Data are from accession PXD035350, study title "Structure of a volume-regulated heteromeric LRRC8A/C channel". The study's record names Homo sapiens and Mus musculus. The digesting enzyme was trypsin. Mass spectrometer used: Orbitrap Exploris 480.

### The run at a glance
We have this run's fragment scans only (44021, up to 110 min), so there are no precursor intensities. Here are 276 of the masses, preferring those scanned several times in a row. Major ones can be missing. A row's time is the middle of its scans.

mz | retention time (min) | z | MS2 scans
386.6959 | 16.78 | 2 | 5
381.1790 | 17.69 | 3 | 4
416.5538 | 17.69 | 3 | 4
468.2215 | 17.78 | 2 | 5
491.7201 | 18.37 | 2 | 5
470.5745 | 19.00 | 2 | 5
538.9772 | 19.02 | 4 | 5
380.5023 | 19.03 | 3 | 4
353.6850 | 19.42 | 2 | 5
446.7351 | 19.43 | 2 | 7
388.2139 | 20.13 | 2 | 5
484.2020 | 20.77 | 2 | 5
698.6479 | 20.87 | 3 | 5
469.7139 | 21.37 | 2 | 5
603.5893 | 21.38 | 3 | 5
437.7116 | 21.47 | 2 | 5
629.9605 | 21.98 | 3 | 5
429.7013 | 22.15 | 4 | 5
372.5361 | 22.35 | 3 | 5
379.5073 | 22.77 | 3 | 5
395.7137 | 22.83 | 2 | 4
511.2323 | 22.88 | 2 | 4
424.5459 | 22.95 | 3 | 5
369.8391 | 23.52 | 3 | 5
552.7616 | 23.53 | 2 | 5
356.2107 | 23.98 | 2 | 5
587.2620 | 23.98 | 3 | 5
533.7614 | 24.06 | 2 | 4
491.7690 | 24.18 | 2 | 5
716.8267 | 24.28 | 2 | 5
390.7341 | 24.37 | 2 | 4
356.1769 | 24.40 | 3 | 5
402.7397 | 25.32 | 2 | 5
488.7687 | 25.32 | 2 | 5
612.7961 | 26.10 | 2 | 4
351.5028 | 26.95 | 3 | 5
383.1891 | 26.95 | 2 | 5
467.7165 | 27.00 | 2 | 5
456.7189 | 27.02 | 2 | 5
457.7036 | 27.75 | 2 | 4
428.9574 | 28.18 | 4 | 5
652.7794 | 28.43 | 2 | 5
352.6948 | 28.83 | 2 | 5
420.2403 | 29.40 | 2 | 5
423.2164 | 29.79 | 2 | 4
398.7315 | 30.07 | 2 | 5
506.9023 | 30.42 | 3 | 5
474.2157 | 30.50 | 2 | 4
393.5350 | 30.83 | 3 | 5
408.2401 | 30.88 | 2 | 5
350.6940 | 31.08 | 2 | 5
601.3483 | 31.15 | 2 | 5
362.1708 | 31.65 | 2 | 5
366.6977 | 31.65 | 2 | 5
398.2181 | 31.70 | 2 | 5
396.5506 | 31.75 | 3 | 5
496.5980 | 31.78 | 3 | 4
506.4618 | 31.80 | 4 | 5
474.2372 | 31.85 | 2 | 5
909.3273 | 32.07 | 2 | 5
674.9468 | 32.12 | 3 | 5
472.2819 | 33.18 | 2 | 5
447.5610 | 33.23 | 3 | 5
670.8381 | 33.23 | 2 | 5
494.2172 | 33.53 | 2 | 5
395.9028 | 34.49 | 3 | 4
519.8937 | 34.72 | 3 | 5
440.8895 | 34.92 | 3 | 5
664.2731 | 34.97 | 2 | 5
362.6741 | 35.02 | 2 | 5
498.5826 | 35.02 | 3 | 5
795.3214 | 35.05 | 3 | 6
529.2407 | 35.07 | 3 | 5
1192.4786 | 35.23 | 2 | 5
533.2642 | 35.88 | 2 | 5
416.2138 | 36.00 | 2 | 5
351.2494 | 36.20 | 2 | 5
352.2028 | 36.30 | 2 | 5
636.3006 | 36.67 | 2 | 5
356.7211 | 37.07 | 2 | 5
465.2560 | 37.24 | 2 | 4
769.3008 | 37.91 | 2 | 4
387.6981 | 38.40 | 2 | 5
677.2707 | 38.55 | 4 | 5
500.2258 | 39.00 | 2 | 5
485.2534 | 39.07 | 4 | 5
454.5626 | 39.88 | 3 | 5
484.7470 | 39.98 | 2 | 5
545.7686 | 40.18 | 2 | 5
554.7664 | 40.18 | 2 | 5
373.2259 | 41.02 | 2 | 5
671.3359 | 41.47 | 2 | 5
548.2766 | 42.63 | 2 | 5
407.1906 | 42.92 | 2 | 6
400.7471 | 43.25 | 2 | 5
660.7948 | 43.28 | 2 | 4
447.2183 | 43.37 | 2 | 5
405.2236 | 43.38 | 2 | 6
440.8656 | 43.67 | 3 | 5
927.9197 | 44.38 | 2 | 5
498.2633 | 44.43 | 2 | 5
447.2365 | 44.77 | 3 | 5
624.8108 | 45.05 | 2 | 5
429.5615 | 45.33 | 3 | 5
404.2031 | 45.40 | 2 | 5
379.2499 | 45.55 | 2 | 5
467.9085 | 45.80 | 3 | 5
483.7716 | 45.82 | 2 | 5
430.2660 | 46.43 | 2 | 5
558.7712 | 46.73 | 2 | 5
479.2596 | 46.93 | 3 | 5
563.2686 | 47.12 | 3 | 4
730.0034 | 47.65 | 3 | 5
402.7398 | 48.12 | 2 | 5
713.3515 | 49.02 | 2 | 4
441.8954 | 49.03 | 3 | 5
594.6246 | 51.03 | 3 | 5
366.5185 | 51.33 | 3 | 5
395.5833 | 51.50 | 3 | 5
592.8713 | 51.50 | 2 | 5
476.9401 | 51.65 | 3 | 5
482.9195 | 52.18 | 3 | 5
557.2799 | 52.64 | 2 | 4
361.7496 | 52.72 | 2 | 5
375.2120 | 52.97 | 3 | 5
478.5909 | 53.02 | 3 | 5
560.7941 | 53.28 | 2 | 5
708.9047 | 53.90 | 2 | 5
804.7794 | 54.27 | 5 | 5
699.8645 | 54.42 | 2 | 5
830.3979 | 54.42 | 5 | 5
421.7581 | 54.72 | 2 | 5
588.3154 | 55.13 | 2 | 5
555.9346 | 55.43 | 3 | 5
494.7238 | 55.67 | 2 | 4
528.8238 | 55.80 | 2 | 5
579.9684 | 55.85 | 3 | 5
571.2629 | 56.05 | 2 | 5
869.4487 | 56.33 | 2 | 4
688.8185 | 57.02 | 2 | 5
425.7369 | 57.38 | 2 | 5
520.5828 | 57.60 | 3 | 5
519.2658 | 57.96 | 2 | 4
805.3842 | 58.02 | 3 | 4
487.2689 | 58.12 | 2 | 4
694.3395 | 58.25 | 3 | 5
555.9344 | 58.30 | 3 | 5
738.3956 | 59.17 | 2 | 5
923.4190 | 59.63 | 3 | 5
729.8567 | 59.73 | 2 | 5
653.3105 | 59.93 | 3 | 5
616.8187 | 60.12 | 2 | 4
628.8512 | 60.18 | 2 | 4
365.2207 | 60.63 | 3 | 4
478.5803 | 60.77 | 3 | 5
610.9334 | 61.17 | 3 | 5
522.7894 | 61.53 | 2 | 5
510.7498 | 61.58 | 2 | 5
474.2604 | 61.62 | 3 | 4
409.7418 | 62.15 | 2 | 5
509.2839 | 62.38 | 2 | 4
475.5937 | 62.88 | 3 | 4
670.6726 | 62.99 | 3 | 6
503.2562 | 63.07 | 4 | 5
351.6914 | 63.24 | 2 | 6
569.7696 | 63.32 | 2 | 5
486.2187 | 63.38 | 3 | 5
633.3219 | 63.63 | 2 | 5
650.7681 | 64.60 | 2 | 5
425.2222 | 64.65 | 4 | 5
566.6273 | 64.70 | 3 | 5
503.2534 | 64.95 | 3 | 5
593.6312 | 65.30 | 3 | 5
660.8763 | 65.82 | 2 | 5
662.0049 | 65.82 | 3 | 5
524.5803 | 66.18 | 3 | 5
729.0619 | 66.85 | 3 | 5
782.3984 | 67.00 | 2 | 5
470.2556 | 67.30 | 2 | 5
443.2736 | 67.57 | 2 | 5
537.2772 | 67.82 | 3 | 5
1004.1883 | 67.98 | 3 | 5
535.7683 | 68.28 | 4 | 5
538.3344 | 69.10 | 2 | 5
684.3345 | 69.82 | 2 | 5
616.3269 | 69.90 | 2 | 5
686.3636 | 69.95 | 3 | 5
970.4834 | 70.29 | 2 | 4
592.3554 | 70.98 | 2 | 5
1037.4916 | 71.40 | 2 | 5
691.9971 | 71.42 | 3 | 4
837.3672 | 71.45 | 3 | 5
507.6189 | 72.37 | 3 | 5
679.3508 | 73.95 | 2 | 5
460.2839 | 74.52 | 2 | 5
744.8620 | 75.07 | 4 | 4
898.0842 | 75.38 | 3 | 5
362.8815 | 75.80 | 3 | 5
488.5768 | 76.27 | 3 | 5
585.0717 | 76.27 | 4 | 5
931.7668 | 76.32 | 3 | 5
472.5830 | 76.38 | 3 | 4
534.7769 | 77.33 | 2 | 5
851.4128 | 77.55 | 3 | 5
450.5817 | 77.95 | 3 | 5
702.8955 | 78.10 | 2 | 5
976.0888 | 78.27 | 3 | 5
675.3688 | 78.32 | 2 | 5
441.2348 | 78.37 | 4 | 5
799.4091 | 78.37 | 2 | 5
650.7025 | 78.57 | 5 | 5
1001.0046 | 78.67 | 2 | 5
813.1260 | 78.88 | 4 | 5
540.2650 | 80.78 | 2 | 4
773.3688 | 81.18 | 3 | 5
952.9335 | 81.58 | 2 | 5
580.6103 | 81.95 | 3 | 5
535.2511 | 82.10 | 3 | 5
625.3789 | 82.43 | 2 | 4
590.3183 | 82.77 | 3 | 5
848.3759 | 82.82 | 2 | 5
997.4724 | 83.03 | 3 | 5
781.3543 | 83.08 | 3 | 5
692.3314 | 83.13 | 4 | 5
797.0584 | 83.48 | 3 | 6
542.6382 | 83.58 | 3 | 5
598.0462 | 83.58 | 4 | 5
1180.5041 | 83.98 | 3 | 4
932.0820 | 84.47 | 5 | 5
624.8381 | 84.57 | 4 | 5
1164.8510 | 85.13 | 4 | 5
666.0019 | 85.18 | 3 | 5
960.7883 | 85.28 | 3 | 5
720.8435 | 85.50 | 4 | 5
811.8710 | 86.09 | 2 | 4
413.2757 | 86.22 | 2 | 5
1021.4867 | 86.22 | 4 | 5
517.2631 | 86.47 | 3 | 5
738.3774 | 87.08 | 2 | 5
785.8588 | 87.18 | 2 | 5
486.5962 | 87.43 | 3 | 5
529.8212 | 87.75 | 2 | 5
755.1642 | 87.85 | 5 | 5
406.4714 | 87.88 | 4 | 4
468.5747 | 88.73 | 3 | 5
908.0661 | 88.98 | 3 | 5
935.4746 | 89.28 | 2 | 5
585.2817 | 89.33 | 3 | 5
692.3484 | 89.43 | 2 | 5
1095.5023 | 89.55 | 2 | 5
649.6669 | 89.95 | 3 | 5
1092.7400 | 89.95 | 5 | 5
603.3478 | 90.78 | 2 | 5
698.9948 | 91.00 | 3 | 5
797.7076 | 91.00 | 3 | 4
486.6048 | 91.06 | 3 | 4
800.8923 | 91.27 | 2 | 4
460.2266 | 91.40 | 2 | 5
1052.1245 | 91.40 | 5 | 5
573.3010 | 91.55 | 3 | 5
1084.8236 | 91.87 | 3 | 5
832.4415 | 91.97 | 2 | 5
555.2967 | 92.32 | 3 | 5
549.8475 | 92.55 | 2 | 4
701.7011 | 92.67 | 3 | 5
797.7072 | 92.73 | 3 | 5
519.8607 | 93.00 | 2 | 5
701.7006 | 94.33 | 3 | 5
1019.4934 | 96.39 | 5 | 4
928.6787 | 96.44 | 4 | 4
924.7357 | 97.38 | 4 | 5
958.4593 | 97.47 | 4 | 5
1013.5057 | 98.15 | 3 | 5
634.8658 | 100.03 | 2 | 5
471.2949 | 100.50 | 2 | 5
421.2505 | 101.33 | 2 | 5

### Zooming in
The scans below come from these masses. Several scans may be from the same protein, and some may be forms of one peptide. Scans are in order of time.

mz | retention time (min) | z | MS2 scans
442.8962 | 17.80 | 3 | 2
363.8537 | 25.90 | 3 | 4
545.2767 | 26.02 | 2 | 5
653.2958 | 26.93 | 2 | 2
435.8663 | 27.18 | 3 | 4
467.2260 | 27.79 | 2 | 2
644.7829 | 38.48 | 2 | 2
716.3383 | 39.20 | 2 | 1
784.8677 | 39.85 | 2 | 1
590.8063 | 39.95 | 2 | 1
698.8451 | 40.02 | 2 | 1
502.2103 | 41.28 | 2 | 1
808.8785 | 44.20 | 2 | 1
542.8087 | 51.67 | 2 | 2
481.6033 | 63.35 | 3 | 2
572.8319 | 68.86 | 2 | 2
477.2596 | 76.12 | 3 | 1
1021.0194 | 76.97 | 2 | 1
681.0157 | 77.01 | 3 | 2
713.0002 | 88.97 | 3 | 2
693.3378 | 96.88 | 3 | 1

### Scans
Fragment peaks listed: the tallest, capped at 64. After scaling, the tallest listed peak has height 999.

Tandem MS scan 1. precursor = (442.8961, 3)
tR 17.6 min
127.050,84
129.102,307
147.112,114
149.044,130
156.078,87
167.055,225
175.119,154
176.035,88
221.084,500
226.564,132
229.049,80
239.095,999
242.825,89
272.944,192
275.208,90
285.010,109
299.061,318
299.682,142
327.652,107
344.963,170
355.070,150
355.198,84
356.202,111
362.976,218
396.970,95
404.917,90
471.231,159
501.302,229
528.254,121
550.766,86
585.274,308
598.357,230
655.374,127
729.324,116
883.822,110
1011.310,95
Shortlist:
1. RAAGDGGSGPPEKK: 99%
Ions assigned:
m/z 129.102: y1-H2O
m/z 147.112: y1
m/z 275.208: y2
m/z 299.682: y5^2+
m/z 327.652: b8-H2O^2+
m/z 355.198: internal PEK
m/z 356.202: b4
m/z 471.231: b5
m/z 501.302: y4
m/z 528.254: b6
m/z 585.274: b7
m/z 598.357: y5
m/z 655.374: y6
m/z 729.324: b9

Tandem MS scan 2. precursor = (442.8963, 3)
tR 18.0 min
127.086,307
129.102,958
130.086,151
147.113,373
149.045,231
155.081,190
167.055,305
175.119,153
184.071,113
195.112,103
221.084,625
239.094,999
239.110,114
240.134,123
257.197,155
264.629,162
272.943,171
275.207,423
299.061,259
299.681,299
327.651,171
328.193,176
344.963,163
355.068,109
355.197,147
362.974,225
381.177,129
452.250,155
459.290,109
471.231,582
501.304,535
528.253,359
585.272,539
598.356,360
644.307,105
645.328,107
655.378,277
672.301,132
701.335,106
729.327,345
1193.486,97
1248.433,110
The same precursor as scan 1 and at about the same time. Recurring here: that scan's b7, b9, y1, y2, y4, y5, y5^2+ and y6.
Shortlist:
1. RAAGDGGSGPPEKK: 99%
Ions assigned:
m/z 127.086: internal GP-CO
m/z 129.102: y1-H2O
m/z 130.086: y1-NH3
m/z 147.113: y1
m/z 155.081: internal GP
m/z 195.112: internal PP
m/z 257.197: y2-H2O
m/z 264.629: b6^2+
m/z 275.207: y2
m/z 299.681: y5^2+
m/z 327.651: b8-H2O^2+
m/z 328.193: y6^2+
m/z 355.197: internal PEK
m/z 381.177: internal GPPE
m/z 452.250: internal PPEK
m/z 471.231: b5
m/z 501.304: y4
m/z 528.253: b6
m/z 585.272: b7
m/z 598.356: y5
m/z 644.307: a8
m/z 655.378: y6
m/z 672.301: b8
m/z 701.335: a9
m/z 729.327: b9

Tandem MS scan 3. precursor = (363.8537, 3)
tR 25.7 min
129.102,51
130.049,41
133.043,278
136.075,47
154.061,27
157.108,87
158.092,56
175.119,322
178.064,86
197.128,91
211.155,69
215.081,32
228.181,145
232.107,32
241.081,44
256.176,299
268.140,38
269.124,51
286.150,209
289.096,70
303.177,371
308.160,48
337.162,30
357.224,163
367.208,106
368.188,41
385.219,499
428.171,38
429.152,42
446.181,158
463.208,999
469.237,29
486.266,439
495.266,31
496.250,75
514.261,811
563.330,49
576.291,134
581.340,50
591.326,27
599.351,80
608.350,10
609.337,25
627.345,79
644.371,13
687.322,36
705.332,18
Shortlist:
1. RVEELC[+57.0215]QR: 99%
Ions assigned:
m/z 133.043: C(cam) immonium
m/z 157.108: y1-H2O
m/z 158.092: y1-NH3
m/z 175.119: y1
m/z 228.181: a2
m/z 232.107: y3^2+
m/z 256.176: b2
m/z 286.150: y2-NH3
m/z 289.096: internal C[+57.0215]Q
m/z 303.177: y2
m/z 357.224: a3
m/z 367.208: b3-H2O
m/z 368.188: b3-NH3
m/z 385.219: b3
m/z 446.181: y3-NH3
m/z 463.208: y3
m/z 486.266: a4
m/z 496.250: b4-H2O
m/z 514.261: b4
m/z 576.291: y4
m/z 599.351: a5
m/z 609.337: b5-H2O
m/z 627.345: b5
m/z 687.322: y5-H2O
m/z 705.332: y5

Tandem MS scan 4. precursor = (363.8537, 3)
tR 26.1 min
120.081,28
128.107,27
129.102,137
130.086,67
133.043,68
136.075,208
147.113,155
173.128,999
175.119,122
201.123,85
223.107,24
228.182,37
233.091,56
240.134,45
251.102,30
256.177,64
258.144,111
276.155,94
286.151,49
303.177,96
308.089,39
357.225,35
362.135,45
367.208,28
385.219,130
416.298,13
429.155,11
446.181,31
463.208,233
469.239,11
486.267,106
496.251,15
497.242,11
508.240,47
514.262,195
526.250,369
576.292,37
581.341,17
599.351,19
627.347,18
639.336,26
The same precursor as scan 3 and at about the same time. Recurring here: scan 3's b2, b3, b4, b5, y1, y2, y3 and y4.
Shortlist:
1. RVEELC[+57.0215]QR: 99%
Ions assigned:
m/z 120.081: b2-NH3^2+
m/z 133.043: C(cam) immonium
m/z 175.119: y1
m/z 228.182: a2
m/z 256.177: b2
m/z 286.151: y2-NH3
m/z 303.177: y2
m/z 357.225: a3
m/z 367.208: b3-H2O
m/z 385.219: b3
m/z 446.181: y3-NH3
m/z 463.208: y3
m/z 486.267: a4
m/z 496.251: b4-H2O
m/z 514.262: b4
m/z 576.292: y4
m/z 599.351: a5
m/z 627.347: b5

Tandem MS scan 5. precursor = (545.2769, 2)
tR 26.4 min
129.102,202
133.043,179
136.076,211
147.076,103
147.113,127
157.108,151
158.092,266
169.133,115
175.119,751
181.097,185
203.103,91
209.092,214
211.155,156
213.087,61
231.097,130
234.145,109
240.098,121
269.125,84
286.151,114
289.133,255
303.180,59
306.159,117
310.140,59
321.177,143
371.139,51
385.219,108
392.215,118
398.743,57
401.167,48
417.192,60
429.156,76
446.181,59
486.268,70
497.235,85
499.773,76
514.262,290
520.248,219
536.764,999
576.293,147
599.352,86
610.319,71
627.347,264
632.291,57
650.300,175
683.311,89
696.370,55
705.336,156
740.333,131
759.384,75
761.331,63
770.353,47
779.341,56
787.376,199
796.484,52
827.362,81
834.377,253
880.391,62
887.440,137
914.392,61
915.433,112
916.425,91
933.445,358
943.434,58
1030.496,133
Same neutral mass as scan 3, in a different charge state. The peaks in common include that scan's b3, b4, b5, y1, y2, y4 and y5.
Shortlist:
1. RVEELC[+57.0215]QR: 99%
Ions assigned:
m/z 133.043: C(cam) immonium
m/z 157.108: y1-H2O
m/z 158.092: y1-NH3
m/z 175.119: y1
m/z 286.151: y2-NH3
m/z 303.180: y2
m/z 385.219: b3
m/z 446.181: y3-NH3
m/z 486.268: a4
m/z 497.235: b4-NH3
m/z 514.262: b4
m/z 536.764: parent-NH3^2+
m/z 576.293: y4
m/z 599.352: a5
m/z 610.319: b5-NH3
m/z 627.347: b5
m/z 705.336: y5
m/z 759.384: a6
m/z 770.353: b6-NH3
m/z 787.376: b6
m/z 834.377: y6
m/z 887.440: a7
m/z 915.433: b7
m/z 916.425: y7-NH3
m/z 933.445: y7

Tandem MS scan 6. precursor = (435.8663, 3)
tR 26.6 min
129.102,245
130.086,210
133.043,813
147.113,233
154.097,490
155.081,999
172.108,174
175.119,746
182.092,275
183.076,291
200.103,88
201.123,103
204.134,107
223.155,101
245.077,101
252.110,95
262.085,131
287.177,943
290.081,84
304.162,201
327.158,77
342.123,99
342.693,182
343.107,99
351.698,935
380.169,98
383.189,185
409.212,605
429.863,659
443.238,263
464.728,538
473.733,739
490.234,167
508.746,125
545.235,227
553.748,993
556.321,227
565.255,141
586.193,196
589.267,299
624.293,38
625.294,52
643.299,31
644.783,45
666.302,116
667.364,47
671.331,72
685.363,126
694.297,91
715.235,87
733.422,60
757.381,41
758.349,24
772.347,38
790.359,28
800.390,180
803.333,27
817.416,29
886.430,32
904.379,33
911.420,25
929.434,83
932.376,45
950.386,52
Shortlist:
1. QAC[+57.0215]EDELRER: 99%
Ions assigned:
m/z 133.043: C(cam) immonium
m/z 172.108: a2
m/z 175.119: y1
m/z 182.092: b2-H2O
m/z 183.076: b2-NH3
m/z 200.103: b2
m/z 245.077: internal ED
m/z 262.085: internal C[+57.0215]E-CO
m/z 287.177: y4^2+
m/z 290.081: internal C[+57.0215]E
m/z 304.162: y2
m/z 342.123: b3-H2O
m/z 342.693: y5-H2O^2+
m/z 343.107: b3-NH3
m/z 351.698: y5^2+
m/z 409.212: y6^2+
m/z 429.863: parent-H2O^3+
m/z 443.238: y3-NH3
m/z 464.728: y7-H2O^2+
m/z 473.733: y7^2+
m/z 545.235: y8-NH3^2+
m/z 553.748: y8^2+
m/z 556.321: y4-NH3
m/z 586.193: b5-H2O
m/z 589.267: y9^2+
m/z 685.363: y5-NH3
m/z 715.235: b6-H2O
m/z 800.390: y6-NH3
m/z 817.416: y6
m/z 929.434: y7-NH3

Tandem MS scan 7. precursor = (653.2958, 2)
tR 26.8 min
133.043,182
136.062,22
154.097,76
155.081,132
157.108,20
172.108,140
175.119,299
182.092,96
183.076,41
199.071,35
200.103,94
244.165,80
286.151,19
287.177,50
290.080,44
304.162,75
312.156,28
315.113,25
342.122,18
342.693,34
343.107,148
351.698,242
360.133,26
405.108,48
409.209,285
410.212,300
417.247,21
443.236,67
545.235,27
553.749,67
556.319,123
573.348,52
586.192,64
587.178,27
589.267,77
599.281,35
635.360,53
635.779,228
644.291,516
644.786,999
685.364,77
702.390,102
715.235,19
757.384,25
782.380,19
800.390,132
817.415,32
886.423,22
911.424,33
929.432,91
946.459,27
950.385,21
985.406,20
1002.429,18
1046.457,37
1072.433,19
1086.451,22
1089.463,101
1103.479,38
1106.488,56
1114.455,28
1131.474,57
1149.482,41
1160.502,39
Same neutral mass as scan 6, in a different charge state and at about the same time. The peaks in common include that scan's b2, y1, y2, y5^2+, y6, y6^2+, y8^2+ and y9^2+.
Shortlist:
1. QAC[+57.0215]EDELRER: 99%
Ions assigned:
m/z 133.043: C(cam) immonium
m/z 157.108: y1-H2O
m/z 172.108: a2
m/z 175.119: y1
m/z 182.092: b2-H2O
m/z 183.076: b2-NH3
m/z 200.103: b2
m/z 286.151: y2-H2O
m/z 290.080: internal C[+57.0215]E
m/z 304.162: y2
m/z 342.122: b3-H2O
m/z 342.693: y5-H2O^2+
m/z 343.107: b3-NH3
m/z 351.698: y5^2+
m/z 360.133: b3
m/z 405.108: internal C[+57.0215]ED
m/z 409.209: y6^2+
m/z 443.236: y3-NH3
m/z 545.235: y8-NH3^2+
m/z 553.749: y8^2+
m/z 556.319: y4-NH3
m/z 573.348: y4
m/z 586.192: b5-H2O
m/z 587.178: b5-NH3
m/z 589.267: y9^2+
m/z 644.291: parent-H2O^2+
m/z 644.786: parent-NH3^2+
m/z 685.364: y5-NH3
m/z 702.390: y5
m/z 715.235: b6-H2O
m/z 800.390: y6-NH3
m/z 817.415: y6
m/z 929.432: y7-NH3
m/z 946.459: y7
m/z 985.406: b8-NH3
m/z 1002.429: b8
m/z 1089.463: y8-NH3
m/z 1103.479: a9
m/z 1106.488: y8
m/z 1114.455: b9-NH3
m/z 1131.474: b9
m/z 1160.502: y9-NH3

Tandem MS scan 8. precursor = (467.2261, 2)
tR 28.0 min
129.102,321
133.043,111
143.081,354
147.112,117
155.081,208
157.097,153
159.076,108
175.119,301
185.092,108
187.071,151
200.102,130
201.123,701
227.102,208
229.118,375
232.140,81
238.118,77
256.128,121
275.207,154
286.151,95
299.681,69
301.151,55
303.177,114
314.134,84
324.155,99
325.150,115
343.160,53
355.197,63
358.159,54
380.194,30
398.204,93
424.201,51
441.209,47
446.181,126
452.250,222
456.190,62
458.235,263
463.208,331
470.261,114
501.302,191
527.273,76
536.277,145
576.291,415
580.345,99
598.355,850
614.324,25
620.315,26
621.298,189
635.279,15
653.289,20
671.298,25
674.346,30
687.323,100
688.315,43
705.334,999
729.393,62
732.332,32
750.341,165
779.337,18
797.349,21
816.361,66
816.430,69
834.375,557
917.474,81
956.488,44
Against scan 5, the neutral mass is about 156.10 Da lighter. The peaks in common include that scan's y1, y2, y4, y5 and y6. Shifted by that mass: that scan's b3 to 229.118 (b2 here), b4 to 358.159 (b3 here).
Shortlist:
1. VEELC[+57.0215]QR: 99%
Ions assigned:
m/z 133.043: C(cam) immonium
m/z 175.119: y1
m/z 201.123: a2
m/z 229.118: b2
m/z 286.151: y2-NH3
m/z 303.177: y2
m/z 358.159: b3
m/z 446.181: y3-NH3
m/z 463.208: y3
m/z 576.291: y4
m/z 687.323: y5-H2O
m/z 705.334: y5
m/z 816.361: y6-H2O
m/z 834.375: y6
Probable second peptide in the scan: AAGEPGTSMPPEKK, 3+, precursor 467.23. Ions: b2 143.081, y1 147.112, b3 200.102, y2 275.207, y4 501.302, y5 598.355, b8 671.298, y6 729.393, y7 816.430, y8 917.474

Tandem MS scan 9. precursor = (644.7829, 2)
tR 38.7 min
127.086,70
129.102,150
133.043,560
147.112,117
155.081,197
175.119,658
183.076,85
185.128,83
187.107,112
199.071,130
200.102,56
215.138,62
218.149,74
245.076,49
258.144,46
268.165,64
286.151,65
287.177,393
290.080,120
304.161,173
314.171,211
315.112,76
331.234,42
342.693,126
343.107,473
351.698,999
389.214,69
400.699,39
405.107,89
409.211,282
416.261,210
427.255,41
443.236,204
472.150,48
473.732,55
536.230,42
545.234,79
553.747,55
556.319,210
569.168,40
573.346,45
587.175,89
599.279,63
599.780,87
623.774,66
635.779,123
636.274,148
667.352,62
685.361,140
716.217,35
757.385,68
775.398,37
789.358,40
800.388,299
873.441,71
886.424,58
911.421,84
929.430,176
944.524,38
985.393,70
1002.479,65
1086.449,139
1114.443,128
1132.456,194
Relative to scan 7, this peptide measures about 17.03 Da lighter. Recurring here: that scan's y1, y2, y4, y5^2+, y6^2+ and y8^2+. Moved by the same mass: that scan's b2 to 183.076, b3 to 343.107, b8 to 985.393, b9 to 1114.443.
Shortlist:
1. [-17.0265]-QAC[+57.0215]EDELRER: 99%
Ions assigned:
m/z 133.043: C(cam) immonium
m/z 155.081: a2
m/z 175.119: y1
m/z 183.076: b2
m/z 245.076: internal ED
m/z 286.151: y2-H2O
m/z 290.080: internal C[+57.0215]E
m/z 304.161: y2
m/z 315.112: a3
m/z 342.693: y5-H2O^2+
m/z 343.107: b3
m/z 351.698: y5^2+
m/z 400.699: y6-NH3^2+
m/z 405.107: internal C[+57.0215]ED
m/z 409.211: y6^2+
m/z 443.236: y3-NH3
m/z 472.150: b4
m/z 473.732: y7^2+
m/z 545.234: y8-NH3^2+
m/z 553.747: y8^2+
m/z 556.319: y4-NH3
m/z 569.168: b5-H2O
m/z 573.346: y4
m/z 587.175: b5
m/z 635.779: parent-H2O^2+
m/z 636.274: parent-NH3^2+
m/z 685.361: y5-NH3
m/z 716.217: b6
m/z 800.388: y6-NH3
m/z 929.430: y7-NH3
m/z 985.393: b8
m/z 1086.449: a9
m/z 1114.443: b9

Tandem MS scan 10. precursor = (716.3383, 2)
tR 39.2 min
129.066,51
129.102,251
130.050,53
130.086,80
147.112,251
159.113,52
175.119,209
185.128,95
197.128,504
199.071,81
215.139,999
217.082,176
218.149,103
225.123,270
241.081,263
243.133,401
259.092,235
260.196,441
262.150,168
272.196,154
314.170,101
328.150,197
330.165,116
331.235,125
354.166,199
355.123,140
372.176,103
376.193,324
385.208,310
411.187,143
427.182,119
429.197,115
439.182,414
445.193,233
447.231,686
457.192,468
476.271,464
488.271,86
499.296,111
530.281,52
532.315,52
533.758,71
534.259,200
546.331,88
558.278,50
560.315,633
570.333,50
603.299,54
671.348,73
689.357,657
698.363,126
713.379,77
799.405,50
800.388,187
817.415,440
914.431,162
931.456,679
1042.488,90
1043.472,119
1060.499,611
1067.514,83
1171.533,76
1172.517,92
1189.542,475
Shortlist:
1. ELEENQELANSR: 99%
Ions assigned:
m/z 175.119: y1
m/z 185.128: internal LA
m/z 215.139: a2
m/z 225.123: b2-H2O
m/z 241.081: internal EE-H2O
m/z 243.133: b2
m/z 259.092: internal EE
m/z 262.150: y2
m/z 314.170: internal ELA
m/z 354.166: b3-H2O
m/z 372.176: b3
m/z 376.193: y3
m/z 447.231: y4
m/z 560.315: y5
m/z 671.348: y6-H2O
m/z 689.357: y6
m/z 799.405: y7-H2O
m/z 800.388: y7-NH3
m/z 817.415: y7
m/z 914.431: y8-NH3
m/z 931.456: y8
m/z 1042.488: y9-H2O
m/z 1043.472: y9-NH3
m/z 1060.499: y9
m/z 1171.533: y10-H2O
m/z 1172.517: y10-NH3
m/z 1189.542: y10

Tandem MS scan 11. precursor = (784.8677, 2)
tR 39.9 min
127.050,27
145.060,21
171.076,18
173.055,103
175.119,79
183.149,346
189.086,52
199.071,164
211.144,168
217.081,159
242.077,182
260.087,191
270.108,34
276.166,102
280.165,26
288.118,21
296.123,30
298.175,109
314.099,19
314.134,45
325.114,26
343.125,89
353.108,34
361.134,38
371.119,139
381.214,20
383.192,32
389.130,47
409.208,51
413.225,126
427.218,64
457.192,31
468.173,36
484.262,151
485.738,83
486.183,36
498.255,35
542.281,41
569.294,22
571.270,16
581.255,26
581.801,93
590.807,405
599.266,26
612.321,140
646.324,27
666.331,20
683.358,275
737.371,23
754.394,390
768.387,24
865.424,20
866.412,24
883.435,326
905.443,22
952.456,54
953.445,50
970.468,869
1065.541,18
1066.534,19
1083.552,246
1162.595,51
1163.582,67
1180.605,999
Shortlist:
1. GDSEPLSEAAQAHTR: 99%
Ions assigned:
m/z 145.060: a2
m/z 173.055: b2
m/z 175.119: y1
m/z 183.149: internal PL-CO
m/z 189.086: internal SE-CO
m/z 199.071: internal SE-H2O
m/z 211.144: internal PL
m/z 217.081: internal SE
m/z 242.077: b3-H2O
m/z 260.087: b3
m/z 270.108: internal SEA-H2O
m/z 276.166: y2
m/z 280.165: internal PLS-H2O
m/z 288.118: internal SEA
m/z 296.123: internal SEP-H2O
m/z 298.175: internal PLS
m/z 314.134: internal SEP
m/z 361.134: a4
m/z 371.119: b4-H2O
m/z 389.130: b4
m/z 413.225: y3
m/z 427.218: internal SEPL
m/z 468.173: b5-H2O
m/z 484.262: y4
m/z 485.738: y9^2+
m/z 486.183: b5
m/z 498.255: internal PLSEA
m/z 542.281: y10^2+
m/z 569.294: internal PLSEAA
m/z 571.270: a6
m/z 581.255: b6-H2O
m/z 581.801: y11-H2O^2+
m/z 590.807: y11^2+
m/z 599.266: b6
m/z 612.321: y5
m/z 646.324: y12-H2O^2+
m/z 666.331: y6-NH3
m/z 683.358: y6
m/z 737.371: y7-NH3
m/z 754.394: y7
m/z 865.424: y8-H2O
m/z 866.412: y8-NH3
m/z 883.435: y8
m/z 952.456: y9-H2O
m/z 953.445: y9-NH3
m/z 970.468: y9
m/z 1065.541: y10-H2O
m/z 1066.534: y10-NH3
m/z 1083.552: y10
m/z 1162.595: y11-H2O
m/z 1163.582: y11-NH3
m/z 1180.605: y11

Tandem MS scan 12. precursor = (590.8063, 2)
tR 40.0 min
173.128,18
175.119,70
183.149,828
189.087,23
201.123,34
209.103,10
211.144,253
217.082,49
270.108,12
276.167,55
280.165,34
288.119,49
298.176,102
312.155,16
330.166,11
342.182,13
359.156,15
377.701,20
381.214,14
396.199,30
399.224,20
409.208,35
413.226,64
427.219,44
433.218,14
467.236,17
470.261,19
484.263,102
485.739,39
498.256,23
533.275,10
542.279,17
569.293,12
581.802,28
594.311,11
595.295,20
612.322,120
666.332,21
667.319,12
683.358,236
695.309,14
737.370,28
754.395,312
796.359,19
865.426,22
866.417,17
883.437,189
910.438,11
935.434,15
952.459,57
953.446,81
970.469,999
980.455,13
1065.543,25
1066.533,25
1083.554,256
Against scan 11, the neutral mass is about 388.12 Da lighter. Shared peaks include that scan's y5, y6, y7, y8, y9, y9^2+, y10 and y10^2+. Moved by the same mass: scan 11's b6 to 211.144 (b2 here).
Shortlist:
1. PLSEAAQAHTR: 99%
Ions assigned:
m/z 173.128: internal LS-CO
m/z 175.119: y1
m/z 183.149: a2
m/z 189.087: internal SE-CO
m/z 201.123: internal LS
m/z 209.103: internal AH
m/z 211.144: b2
m/z 217.082: internal SE
m/z 270.108: internal SEA-H2O
m/z 276.167: y2
m/z 280.165: b3-H2O
m/z 288.119: internal SEA
m/z 298.176: b3
m/z 312.155: internal LSE-H2O
m/z 330.166: internal LSE
m/z 342.182: y6^2+
m/z 359.156: internal SEAA
m/z 377.701: y7^2+
m/z 396.199: y3-NH3
m/z 399.224: a4
m/z 409.208: b4-H2O
m/z 413.226: y3
m/z 427.219: b4
m/z 433.218: y8-H2O^2+
m/z 467.236: y4-NH3
m/z 470.261: a5
m/z 484.263: y4
m/z 485.739: y9^2+
m/z 498.256: b5
m/z 533.275: y10-H2O^2+
m/z 542.279: y10^2+
m/z 569.293: b6
m/z 581.802: parent-H2O^2+
m/z 594.311: y5-H2O
m/z 595.295: y5-NH3
m/z 612.322: y5
m/z 666.332: y6-NH3
m/z 683.358: y6
m/z 737.370: y7-NH3
m/z 754.395: y7
m/z 865.426: y8-H2O
m/z 866.417: y8-NH3
m/z 883.437: y8
m/z 952.459: y9-H2O
m/z 953.446: y9-NH3
m/z 970.469: y9
m/z 1065.543: y10-H2O
m/z 1066.533: y10-NH3
m/z 1083.554: y10

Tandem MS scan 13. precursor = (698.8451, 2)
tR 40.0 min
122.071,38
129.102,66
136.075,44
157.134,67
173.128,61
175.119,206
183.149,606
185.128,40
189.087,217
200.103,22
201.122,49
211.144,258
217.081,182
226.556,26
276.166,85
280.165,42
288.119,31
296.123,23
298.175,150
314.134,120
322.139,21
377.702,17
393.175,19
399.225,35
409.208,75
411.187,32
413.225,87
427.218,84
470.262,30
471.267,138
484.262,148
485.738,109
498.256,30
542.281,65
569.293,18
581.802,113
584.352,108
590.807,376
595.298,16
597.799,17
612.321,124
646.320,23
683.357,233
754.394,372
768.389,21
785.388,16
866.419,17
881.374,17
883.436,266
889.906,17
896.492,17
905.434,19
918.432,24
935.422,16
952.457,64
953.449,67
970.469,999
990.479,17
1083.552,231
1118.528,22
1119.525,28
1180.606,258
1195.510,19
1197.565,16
Against scan 11, the neutral mass is about 172.05 Da lighter. Recurring here: that scan's y7, y8, y9, y9^2+, y10, y10^2+, y11 and y11^2+. Moved by the same mass: scan 11's b4 to 217.081 (b2 here), b5 to 314.134 (b3 here), b6 to 427.218 (b4 here).
Shortlist:
1. SEPLSEAAQAHTR: 99%
Ions assigned:
m/z 173.128: internal LS-CO
m/z 175.119: y1
m/z 183.149: internal PL-CO
m/z 189.087: a2
m/z 200.103: internal AQ
m/z 201.122: internal LS
m/z 211.144: internal PL
m/z 217.081: b2
m/z 276.166: y2
m/z 280.165: internal PLS-H2O
m/z 288.119: internal SEA
m/z 296.123: b3-H2O
m/z 298.175: internal PLS
m/z 314.134: b3
m/z 377.702: y7^2+
m/z 399.225: a4
m/z 409.208: b4-H2O
m/z 413.225: y3
m/z 427.218: b4
m/z 484.262: y4
m/z 485.738: y9^2+
m/z 498.256: internal PLSEA
m/z 542.281: y10^2+
m/z 569.293: internal PLSEAA
m/z 581.802: y11-H2O^2+
m/z 590.807: y11^2+
m/z 595.298: y5-NH3
m/z 612.321: y5
m/z 646.320: y12-H2O^2+
m/z 683.357: y6
m/z 754.394: y7
m/z 883.436: y8
m/z 952.457: y9-H2O
m/z 953.449: y9-NH3
m/z 970.469: y9
m/z 1083.552: y10
m/z 1180.606: y11

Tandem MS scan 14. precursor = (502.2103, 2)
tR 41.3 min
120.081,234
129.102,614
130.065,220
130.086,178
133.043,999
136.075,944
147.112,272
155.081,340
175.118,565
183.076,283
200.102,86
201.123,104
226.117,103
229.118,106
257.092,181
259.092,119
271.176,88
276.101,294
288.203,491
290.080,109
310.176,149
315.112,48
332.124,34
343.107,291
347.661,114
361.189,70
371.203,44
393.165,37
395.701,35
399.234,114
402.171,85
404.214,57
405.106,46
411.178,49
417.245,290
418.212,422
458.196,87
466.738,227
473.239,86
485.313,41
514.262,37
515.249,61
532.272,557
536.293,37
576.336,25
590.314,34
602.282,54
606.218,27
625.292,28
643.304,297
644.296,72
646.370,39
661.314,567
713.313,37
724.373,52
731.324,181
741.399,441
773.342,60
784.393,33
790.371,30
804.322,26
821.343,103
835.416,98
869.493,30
Relative to scan 9, the neutral mass is about 285.15 Da lighter. Recurring here: scan 9's b2, b3 and y1. Moved by the same mass, divided by the ion's charge: scan 9's y4 to 288.203 (y2 here), y8^2+ to 411.178 (y6^2+ here).
Shortlist:
1. [-17.0265]-QAC[+57.0215]EDELR: 99%
Ions assigned:
m/z 133.043: C(cam) immonium
m/z 155.081: a2
m/z 175.118: y1
m/z 183.076: b2
m/z 271.176: y2-NH3
m/z 288.203: y2
m/z 315.112: a3
m/z 343.107: b3
m/z 399.234: y3-H2O
m/z 402.171: y6-H2O^2+
m/z 405.106: internal C[+57.0215]ED
m/z 411.178: y6^2+
m/z 417.245: y3
m/z 514.262: y4-H2O
m/z 515.249: y4-NH3
m/z 532.272: y4
m/z 643.304: y5-H2O
m/z 661.314: y5
m/z 804.322: y6-NH3
m/z 821.343: y6

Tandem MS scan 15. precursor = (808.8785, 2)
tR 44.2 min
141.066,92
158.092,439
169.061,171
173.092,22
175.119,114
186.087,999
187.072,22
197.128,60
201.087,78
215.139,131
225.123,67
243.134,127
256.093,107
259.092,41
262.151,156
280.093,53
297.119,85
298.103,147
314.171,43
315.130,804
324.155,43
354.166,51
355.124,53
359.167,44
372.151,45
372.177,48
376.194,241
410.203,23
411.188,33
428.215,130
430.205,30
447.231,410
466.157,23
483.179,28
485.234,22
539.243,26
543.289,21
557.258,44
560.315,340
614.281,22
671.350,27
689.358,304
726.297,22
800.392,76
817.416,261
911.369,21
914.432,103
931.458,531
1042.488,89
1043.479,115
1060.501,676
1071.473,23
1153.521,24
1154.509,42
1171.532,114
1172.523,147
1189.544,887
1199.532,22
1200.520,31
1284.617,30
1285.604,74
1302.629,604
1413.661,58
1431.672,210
Relative to scan 10, this peptide measures about 185.08 Da heavier. Shared peaks include that scan's y3, y4, y5, y6, y7, y8, y9 and y10. Shifted by that mass: that scan's b2 to 428.215 (b4 here), b3 to 557.258 (b5 here).
Shortlist:
1. NAELEENQELANSR: 99%
Ions assigned:
m/z 158.092: a2
m/z 169.061: b2-NH3
m/z 173.092: internal AE-CO
m/z 175.119: y1
m/z 186.087: b2
m/z 201.087: internal AE
m/z 215.139: internal EL-CO
m/z 225.123: internal EL-H2O
m/z 243.134: internal EL
m/z 259.092: internal EE
m/z 262.151: y2
m/z 297.119: b3-H2O
m/z 298.103: b3-NH3
m/z 314.171: internal AEL
m/z 315.130: b3
m/z 354.166: internal ELE-H2O
m/z 359.167: y3-NH3
m/z 372.151: internal ENQ
m/z 372.177: internal ELE
m/z 376.194: y3
m/z 410.203: b4-H2O
m/z 411.188: b4-NH3
m/z 428.215: b4
m/z 430.205: y4-NH3
m/z 447.231: y4
m/z 485.234: internal NQEL
m/z 539.243: b5-H2O
m/z 543.289: y5-NH3
m/z 557.258: b5
m/z 560.315: y5
m/z 671.350: y6-H2O
m/z 689.358: y6
m/z 800.392: y7-NH3
m/z 817.416: y7
m/z 911.369: b8-NH3
m/z 914.432: y8-NH3
m/z 931.458: y8
m/z 1042.488: y9-H2O
m/z 1043.479: y9-NH3
m/z 1060.501: y9
m/z 1171.532: y10-H2O
m/z 1172.523: y10-NH3
m/z 1189.544: y10
m/z 1284.617: y11-H2O
m/z 1285.604: y11-NH3
m/z 1302.629: y11
m/z 1413.661: y12-H2O
m/z 1431.672: y12

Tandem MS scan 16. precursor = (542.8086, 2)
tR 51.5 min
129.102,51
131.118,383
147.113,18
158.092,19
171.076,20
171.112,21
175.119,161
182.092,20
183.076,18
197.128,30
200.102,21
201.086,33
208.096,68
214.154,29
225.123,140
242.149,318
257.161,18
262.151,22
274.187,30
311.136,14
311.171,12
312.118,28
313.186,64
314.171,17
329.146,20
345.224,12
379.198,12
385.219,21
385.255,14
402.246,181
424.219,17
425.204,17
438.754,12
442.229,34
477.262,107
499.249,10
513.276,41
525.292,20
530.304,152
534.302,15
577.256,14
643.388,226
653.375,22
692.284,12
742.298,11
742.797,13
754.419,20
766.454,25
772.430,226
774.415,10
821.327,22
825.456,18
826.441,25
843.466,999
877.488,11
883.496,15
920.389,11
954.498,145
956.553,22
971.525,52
Shortlist:
1. LQAELQGAVR: 99%
Ions assigned:
m/z 158.092: y1-NH3
m/z 171.112: internal AV
m/z 175.119: y1
m/z 183.076: internal AE-H2O
m/z 200.102: internal QA
m/z 201.086: internal AE
m/z 214.154: a2
m/z 225.123: b2-NH3
m/z 242.149: b2
m/z 257.161: y2-NH3
m/z 274.187: y2
m/z 311.136: internal QAE-H2O
m/z 313.186: b3
m/z 314.171: internal AEL
m/z 329.146: internal QAE
m/z 345.224: y3
m/z 385.219: y4-NH3
m/z 402.246: y4
m/z 424.219: b4-H2O
m/z 425.204: b4-NH3
m/z 442.229: b4
m/z 477.262: y9-H2O^2+
m/z 513.276: y5-NH3
m/z 530.304: y5
m/z 643.388: y6
m/z 754.419: y7-H2O
m/z 772.430: y7
m/z 825.456: y8-H2O
m/z 826.441: y8-NH3
m/z 843.466: y8
m/z 954.498: y9-NH3
m/z 971.525: y9

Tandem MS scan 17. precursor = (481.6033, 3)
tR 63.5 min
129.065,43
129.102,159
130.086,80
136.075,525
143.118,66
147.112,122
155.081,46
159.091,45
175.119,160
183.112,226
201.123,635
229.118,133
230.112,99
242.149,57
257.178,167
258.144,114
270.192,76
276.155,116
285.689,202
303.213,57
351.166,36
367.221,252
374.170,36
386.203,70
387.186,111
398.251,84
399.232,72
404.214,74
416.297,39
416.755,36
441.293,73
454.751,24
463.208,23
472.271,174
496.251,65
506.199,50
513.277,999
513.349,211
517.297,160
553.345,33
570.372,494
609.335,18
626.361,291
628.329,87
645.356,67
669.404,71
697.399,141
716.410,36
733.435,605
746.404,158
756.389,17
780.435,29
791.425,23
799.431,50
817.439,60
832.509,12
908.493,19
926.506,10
Shortlist:
1. RLQDLATQLQEK: 99%
Ions assigned:
m/z 129.102: y1-H2O
m/z 130.086: y1-NH3
m/z 147.112: y1
m/z 258.144: y2-H2O
m/z 270.192: b2
m/z 276.155: y2
m/z 386.203: y3-H2O
m/z 387.186: y3-NH3
m/z 398.251: b3
m/z 404.214: y3
m/z 454.751: b8-H2O^2+
m/z 496.251: b4-NH3
m/z 513.277: b4
m/z 517.297: y4
m/z 609.335: b5-NH3
m/z 626.361: b5
m/z 628.329: y5-NH3
m/z 645.356: y5
m/z 669.404: a6
m/z 697.399: b6
m/z 746.404: y6
m/z 780.435: b7-H2O
m/z 799.431: y7-H2O
m/z 817.439: y7
m/z 908.493: b8-H2O
m/z 926.506: b8

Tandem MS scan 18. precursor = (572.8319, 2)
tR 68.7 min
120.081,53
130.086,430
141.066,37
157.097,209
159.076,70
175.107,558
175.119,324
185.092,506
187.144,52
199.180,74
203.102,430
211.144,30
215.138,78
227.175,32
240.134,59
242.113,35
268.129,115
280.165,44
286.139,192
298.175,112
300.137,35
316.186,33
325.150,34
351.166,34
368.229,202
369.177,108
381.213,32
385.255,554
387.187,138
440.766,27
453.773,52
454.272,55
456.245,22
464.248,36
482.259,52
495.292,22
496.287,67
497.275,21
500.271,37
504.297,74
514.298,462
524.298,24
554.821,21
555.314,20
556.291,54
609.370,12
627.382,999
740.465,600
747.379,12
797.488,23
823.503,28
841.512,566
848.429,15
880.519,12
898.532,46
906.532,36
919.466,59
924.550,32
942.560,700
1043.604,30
Shortlist:
1. TTTTLIEPIR: 99%
Ions assigned:
m/z 175.107: a2
m/z 175.119: y1
m/z 185.092: b2-H2O
m/z 187.144: internal TL-CO
m/z 199.180: internal LI-CO
m/z 203.102: b2
m/z 211.144: internal PI
m/z 215.138: internal TL
m/z 227.175: internal LI
m/z 286.139: b3-H2O
m/z 298.175: internal TTL-H2O
m/z 316.186: internal TTL
m/z 368.229: y3-NH3
m/z 385.255: y3
m/z 387.187: b4-H2O
m/z 496.287: y4-H2O
m/z 497.275: y4-NH3
m/z 500.271: b5-H2O
m/z 514.298: y4
m/z 609.370: y5-H2O
m/z 627.382: y5
m/z 740.465: y6
m/z 823.503: y7-H2O
m/z 841.512: y7
m/z 924.550: y8-H2O
m/z 942.560: y8
m/z 1043.604: y9

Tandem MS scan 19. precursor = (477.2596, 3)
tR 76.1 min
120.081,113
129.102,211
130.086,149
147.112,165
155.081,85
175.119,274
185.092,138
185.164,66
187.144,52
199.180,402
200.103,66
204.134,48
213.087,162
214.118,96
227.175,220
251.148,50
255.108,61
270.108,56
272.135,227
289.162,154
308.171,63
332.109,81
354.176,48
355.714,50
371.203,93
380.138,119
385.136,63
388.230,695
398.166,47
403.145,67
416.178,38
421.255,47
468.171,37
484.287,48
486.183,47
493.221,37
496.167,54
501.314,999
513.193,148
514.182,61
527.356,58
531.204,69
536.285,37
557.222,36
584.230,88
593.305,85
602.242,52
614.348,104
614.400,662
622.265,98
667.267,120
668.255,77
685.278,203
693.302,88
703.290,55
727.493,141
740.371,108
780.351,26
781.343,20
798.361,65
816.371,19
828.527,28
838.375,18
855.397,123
Shortlist:
1. QATDDATLLIVNR: 99%
Ions assigned:
m/z 175.119: y1
m/z 199.180: internal LL-CO
m/z 200.103: b2
m/z 214.118: internal VN
m/z 227.175: internal LL
m/z 272.135: y2-NH3
m/z 289.162: y2
m/z 332.109: internal TDD
m/z 371.203: y3-NH3
m/z 388.230: y3
m/z 398.166: b4-H2O
m/z 403.145: internal ATDD
m/z 416.178: b4
m/z 484.287: y4-NH3
m/z 501.314: y4
m/z 513.193: b5-H2O
m/z 514.182: b5-NH3
m/z 531.204: b5
m/z 584.230: b6-H2O
m/z 602.242: b6
m/z 614.400: y5
m/z 685.278: b7-H2O
m/z 703.290: b7
m/z 798.361: b8-H2O
m/z 816.371: b8
m/z 828.527: y7

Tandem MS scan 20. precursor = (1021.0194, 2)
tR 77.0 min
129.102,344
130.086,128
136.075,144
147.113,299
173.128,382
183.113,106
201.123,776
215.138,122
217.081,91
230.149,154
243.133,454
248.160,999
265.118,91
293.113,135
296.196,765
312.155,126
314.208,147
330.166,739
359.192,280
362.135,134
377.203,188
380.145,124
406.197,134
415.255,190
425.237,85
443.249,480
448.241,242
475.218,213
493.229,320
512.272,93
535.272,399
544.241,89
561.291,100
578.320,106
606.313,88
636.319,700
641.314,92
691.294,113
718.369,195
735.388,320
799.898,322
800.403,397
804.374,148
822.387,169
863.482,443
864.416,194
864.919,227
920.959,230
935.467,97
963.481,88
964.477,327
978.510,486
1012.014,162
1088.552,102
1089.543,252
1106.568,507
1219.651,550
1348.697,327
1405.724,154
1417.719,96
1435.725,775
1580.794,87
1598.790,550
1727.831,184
Shortlist:
1. ISLEYSELQDKVTSAETK: 99%
Ions assigned:
m/z 129.102: y1-H2O
m/z 130.086: y1-NH3
m/z 136.075: Y immonium
m/z 147.113: y1
m/z 173.128: a2
m/z 183.113: b2-H2O
m/z 201.123: b2
m/z 215.138: internal LE-CO
m/z 217.081: internal SE
m/z 230.149: y2-H2O
m/z 243.133: internal LE
m/z 248.160: y2
m/z 265.118: internal EY-CO
m/z 293.113: internal EY
m/z 296.196: b3-H2O
m/z 312.155: internal SLE-H2O
m/z 314.208: b3
m/z 330.166: internal SLE
m/z 359.192: y3-H2O
m/z 362.135: internal EYS-H2O
m/z 377.203: y3
m/z 380.145: internal EYS
m/z 406.197: internal LEY
m/z 415.255: a4
m/z 425.237: b4-H2O
m/z 443.249: b4
m/z 448.241: y4
m/z 493.229: internal SLEY
m/z 535.272: y5
m/z 578.320: a5
m/z 606.313: b5
m/z 636.319: y6
m/z 718.369: y13^2+
m/z 735.388: y7
m/z 799.898: y14^2+
m/z 800.403: y14^2+ iso1
m/z 804.374: b7-H2O
m/z 822.387: b7
m/z 863.482: y8
m/z 864.416: y15^2+
m/z 864.919: y15^2+ iso1
m/z 920.959: y16^2+
m/z 935.467: b8
m/z 964.477: y17^2+
m/z 978.510: y9
m/z 1012.014: parent-H2O^2+
m/z 1088.552: y10-H2O
m/z 1089.543: y10-NH3
m/z 1106.568: y10
m/z 1219.651: y11
m/z 1348.697: y12
m/z 1405.724: b12
m/z 1417.719: y13-H2O
m/z 1435.725: y13
m/z 1598.790: y14
m/z 1727.831: y15

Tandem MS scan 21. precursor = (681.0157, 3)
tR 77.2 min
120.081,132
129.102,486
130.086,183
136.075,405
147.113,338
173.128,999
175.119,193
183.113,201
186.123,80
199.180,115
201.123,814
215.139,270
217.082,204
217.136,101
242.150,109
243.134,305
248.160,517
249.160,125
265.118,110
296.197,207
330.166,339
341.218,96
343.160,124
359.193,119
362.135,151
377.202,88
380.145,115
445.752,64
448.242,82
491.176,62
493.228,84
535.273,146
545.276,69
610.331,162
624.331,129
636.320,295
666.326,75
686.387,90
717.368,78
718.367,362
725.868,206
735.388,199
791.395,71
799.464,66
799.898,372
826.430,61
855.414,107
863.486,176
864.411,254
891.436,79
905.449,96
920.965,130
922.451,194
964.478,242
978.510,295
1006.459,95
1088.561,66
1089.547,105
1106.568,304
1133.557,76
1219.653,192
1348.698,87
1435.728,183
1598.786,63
The same neutral mass as scan 20, in a different charge state and at about the same time. Recurring here: scan 20's y11, y12, y13, y13^2+, y14, y14^2+, y16^2+ and y17^2+.
Shortlist:
1. ISLEYSELQDKVTSAETK: 99%
Ions assigned:
m/z 129.102: y1-H2O
m/z 130.086: y1-NH3
m/z 136.075: Y immonium
m/z 147.113: y1
m/z 173.128: a2
m/z 183.113: b2-H2O
m/z 201.123: b2
m/z 215.139: internal LE-CO
m/z 217.082: internal SE
m/z 242.150: internal LQ
m/z 243.134: internal LE
m/z 248.160: y2
m/z 296.197: b3-H2O
m/z 330.166: internal SLE
m/z 359.193: y3-H2O
m/z 362.135: internal EYS-H2O
m/z 377.202: y3
m/z 380.145: internal EYS
m/z 448.242: y4
m/z 493.228: internal SLEY
m/z 535.273: y5
m/z 545.276: y10-NH3^2+
m/z 610.331: y11^2+
m/z 636.320: y6
m/z 718.367: y13^2+
m/z 735.388: y7
m/z 799.898: y14^2+
m/z 855.414: y15-H2O^2+
m/z 863.486: y8
m/z 920.965: y16^2+
m/z 964.478: y17^2+
m/z 978.510: y9
m/z 1088.561: y10-H2O
m/z 1089.547: y10-NH3
m/z 1106.568: y10
m/z 1219.653: y11
m/z 1348.698: y12
m/z 1435.728: y13
m/z 1598.786: y14

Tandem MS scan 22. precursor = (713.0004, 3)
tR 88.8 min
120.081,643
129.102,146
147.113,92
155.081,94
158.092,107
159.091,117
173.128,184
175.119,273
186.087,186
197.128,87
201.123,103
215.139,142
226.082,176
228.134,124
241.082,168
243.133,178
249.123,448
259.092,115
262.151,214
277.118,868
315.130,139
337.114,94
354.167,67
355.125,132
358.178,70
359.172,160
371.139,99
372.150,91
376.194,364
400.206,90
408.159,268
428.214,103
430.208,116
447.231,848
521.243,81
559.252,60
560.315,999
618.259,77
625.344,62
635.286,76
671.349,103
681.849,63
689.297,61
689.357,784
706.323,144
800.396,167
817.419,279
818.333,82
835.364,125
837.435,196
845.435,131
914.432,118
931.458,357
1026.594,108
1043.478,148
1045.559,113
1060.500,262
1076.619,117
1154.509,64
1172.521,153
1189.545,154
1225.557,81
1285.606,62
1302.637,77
Against scan 15, the neutral mass is about 520.24 Da heavier. Shared peaks include scan 15's y4, y5, y6, y7, y8, y9, y10 and y11. Shifted by that mass: scan 15's b2 to 706.323 (b6 here), b3 to 835.364 (b7 here).
Shortlist:
1. FEMLNAELEENQELANSR: 99%
Ions assigned:
m/z 120.081: F immonium
m/z 158.092: y1-NH3
m/z 175.119: y1
m/z 186.087: internal NA
m/z 215.139: internal EL-CO
m/z 228.134: internal LN
m/z 241.082: internal EE-H2O
m/z 243.133: internal EL
m/z 249.123: a2
m/z 259.092: internal EE
m/z 262.151: y2
m/z 277.118: b2
m/z 315.130: internal NAE
m/z 359.172: y3-NH3
m/z 372.150: internal ENQ
m/z 376.194: y3
m/z 400.206: y7-H2O^2+
m/z 408.159: b3
m/z 428.214: internal LNAE
m/z 430.208: y4-NH3
m/z 447.231: y4
m/z 521.243: b4
m/z 560.315: y5
m/z 618.259: b5-NH3
m/z 635.286: b5
m/z 671.349: y6-H2O
m/z 689.297: b6-NH3
m/z 689.357: y6
m/z 706.323: b6
m/z 800.396: y7-NH3
m/z 817.419: y7
m/z 818.333: b7-NH3
m/z 835.364: b7
m/z 914.432: y8-NH3
m/z 931.458: y8
m/z 1043.478: y9-NH3
m/z 1060.500: y9
m/z 1172.521: y10-NH3
m/z 1189.545: y10
m/z 1285.606: y11-NH3
m/z 1302.637: y11

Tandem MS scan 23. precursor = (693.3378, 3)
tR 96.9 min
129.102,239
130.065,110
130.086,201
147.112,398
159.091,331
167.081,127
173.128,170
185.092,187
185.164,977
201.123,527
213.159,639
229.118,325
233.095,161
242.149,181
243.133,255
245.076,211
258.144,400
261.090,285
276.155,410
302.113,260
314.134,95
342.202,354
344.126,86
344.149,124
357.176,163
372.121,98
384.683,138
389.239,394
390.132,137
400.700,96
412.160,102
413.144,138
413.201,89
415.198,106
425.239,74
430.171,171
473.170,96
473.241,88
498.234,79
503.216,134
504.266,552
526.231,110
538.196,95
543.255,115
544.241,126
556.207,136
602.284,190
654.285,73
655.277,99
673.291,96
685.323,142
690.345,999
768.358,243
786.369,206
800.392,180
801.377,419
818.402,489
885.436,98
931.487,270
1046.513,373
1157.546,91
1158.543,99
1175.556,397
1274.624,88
Shortlist:
1. VLEMETTVEDLQWDIEK: 99%
Ions assigned:
m/z 129.102: y1-H2O
m/z 130.086: y1-NH3
m/z 147.112: y1
m/z 159.091: W immonium
m/z 173.128: internal TV-CO
m/z 185.164: a2
m/z 201.123: internal TV
m/z 213.159: b2
m/z 229.118: internal VE
m/z 233.095: internal EM-CO
m/z 242.149: internal LQ
m/z 243.133: internal LE
m/z 245.076: internal ED
m/z 258.144: y2-H2O
m/z 261.090: internal EM
m/z 276.155: y2
m/z 302.113: internal WD
m/z 342.202: b3
m/z 357.176: internal DLQ
m/z 372.121: internal EME-H2O
m/z 389.239: y3
m/z 390.132: internal EME
m/z 400.700: y6-H2O^2+
m/z 415.198: internal WDI
m/z 430.171: internal QWD
m/z 473.241: b4
m/z 503.216: internal LEME
m/z 504.266: y4
m/z 543.255: internal DLQW
m/z 544.241: internal WDIE
m/z 602.284: b5
m/z 685.323: b6-H2O
m/z 690.345: y5
m/z 786.369: b7-H2O
m/z 800.392: y6-H2O
m/z 801.377: y6-NH3
m/z 818.402: y6
m/z 885.436: b8-H2O
m/z 931.487: y7
m/z 1046.513: y8
m/z 1157.546: y9-H2O
m/z 1158.543: y9-H2O iso1
m/z 1175.556: y9
m/z 1274.624: y10

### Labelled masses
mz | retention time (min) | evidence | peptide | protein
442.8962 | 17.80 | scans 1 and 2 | RAAGDGGSGPPEKK | RNF40
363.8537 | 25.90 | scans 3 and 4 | RVEELC[+57.0215]QR | RNF40
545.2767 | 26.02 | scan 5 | RVEELC[+57.0215]QR | RNF40
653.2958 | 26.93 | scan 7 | QAC[+57.0215]EDELRER | RNF40
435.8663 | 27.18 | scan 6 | QAC[+57.0215]EDELRER | RNF40
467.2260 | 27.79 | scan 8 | VEELC[+57.0215]QR | RNF40
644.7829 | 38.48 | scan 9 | [-17.0265]-QAC[+57.0215]EDELRER | RNF40
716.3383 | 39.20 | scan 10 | ELEENQELANSR | RNF40
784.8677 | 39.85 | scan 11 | GDSEPLSEAAQAHTR | RNF40
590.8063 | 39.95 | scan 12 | PLSEAAQAHTR | RNF40
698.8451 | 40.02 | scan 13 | SEPLSEAAQAHTR | RNF40
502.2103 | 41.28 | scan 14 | [-17.0265]-QAC[+57.0215]EDELR | RNF40
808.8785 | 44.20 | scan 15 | NAELEENQELANSR | RNF40
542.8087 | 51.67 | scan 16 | LQAELQGAVR | RNF40
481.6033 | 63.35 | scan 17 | RLQDLATQLQEK | RNF40
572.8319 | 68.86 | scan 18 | TTTTLIEPIR | RNF40
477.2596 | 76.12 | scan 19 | QATDDATLLIVNR | RNF40
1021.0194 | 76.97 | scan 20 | ISLEYSELQDKVTSAETK | RNF40
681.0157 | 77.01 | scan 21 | ISLEYSELQDKVTSAETK | RNF40
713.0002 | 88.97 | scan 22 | FEMLNAELEENQELANSR | RNF40
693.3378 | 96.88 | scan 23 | VLEMETTVEDLQWDIEK | RNF40

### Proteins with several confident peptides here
- Scans 1, 2, 3, 4, 5, 6, 7, 8, 9, 10, 11, 12, 13, 14, 15, 16, 17, 18, 19, 20, 21, 22 and 23: 17 peptides of E3 ubiquitin-protein ligase BRE1B (RNF40, O75150). These scans cover residues 8-21, 28-37, 67-76, 84-96, 205-212, 217-231, 239-250, 254-288, 332-349 and 356-365 of its 1001 residues.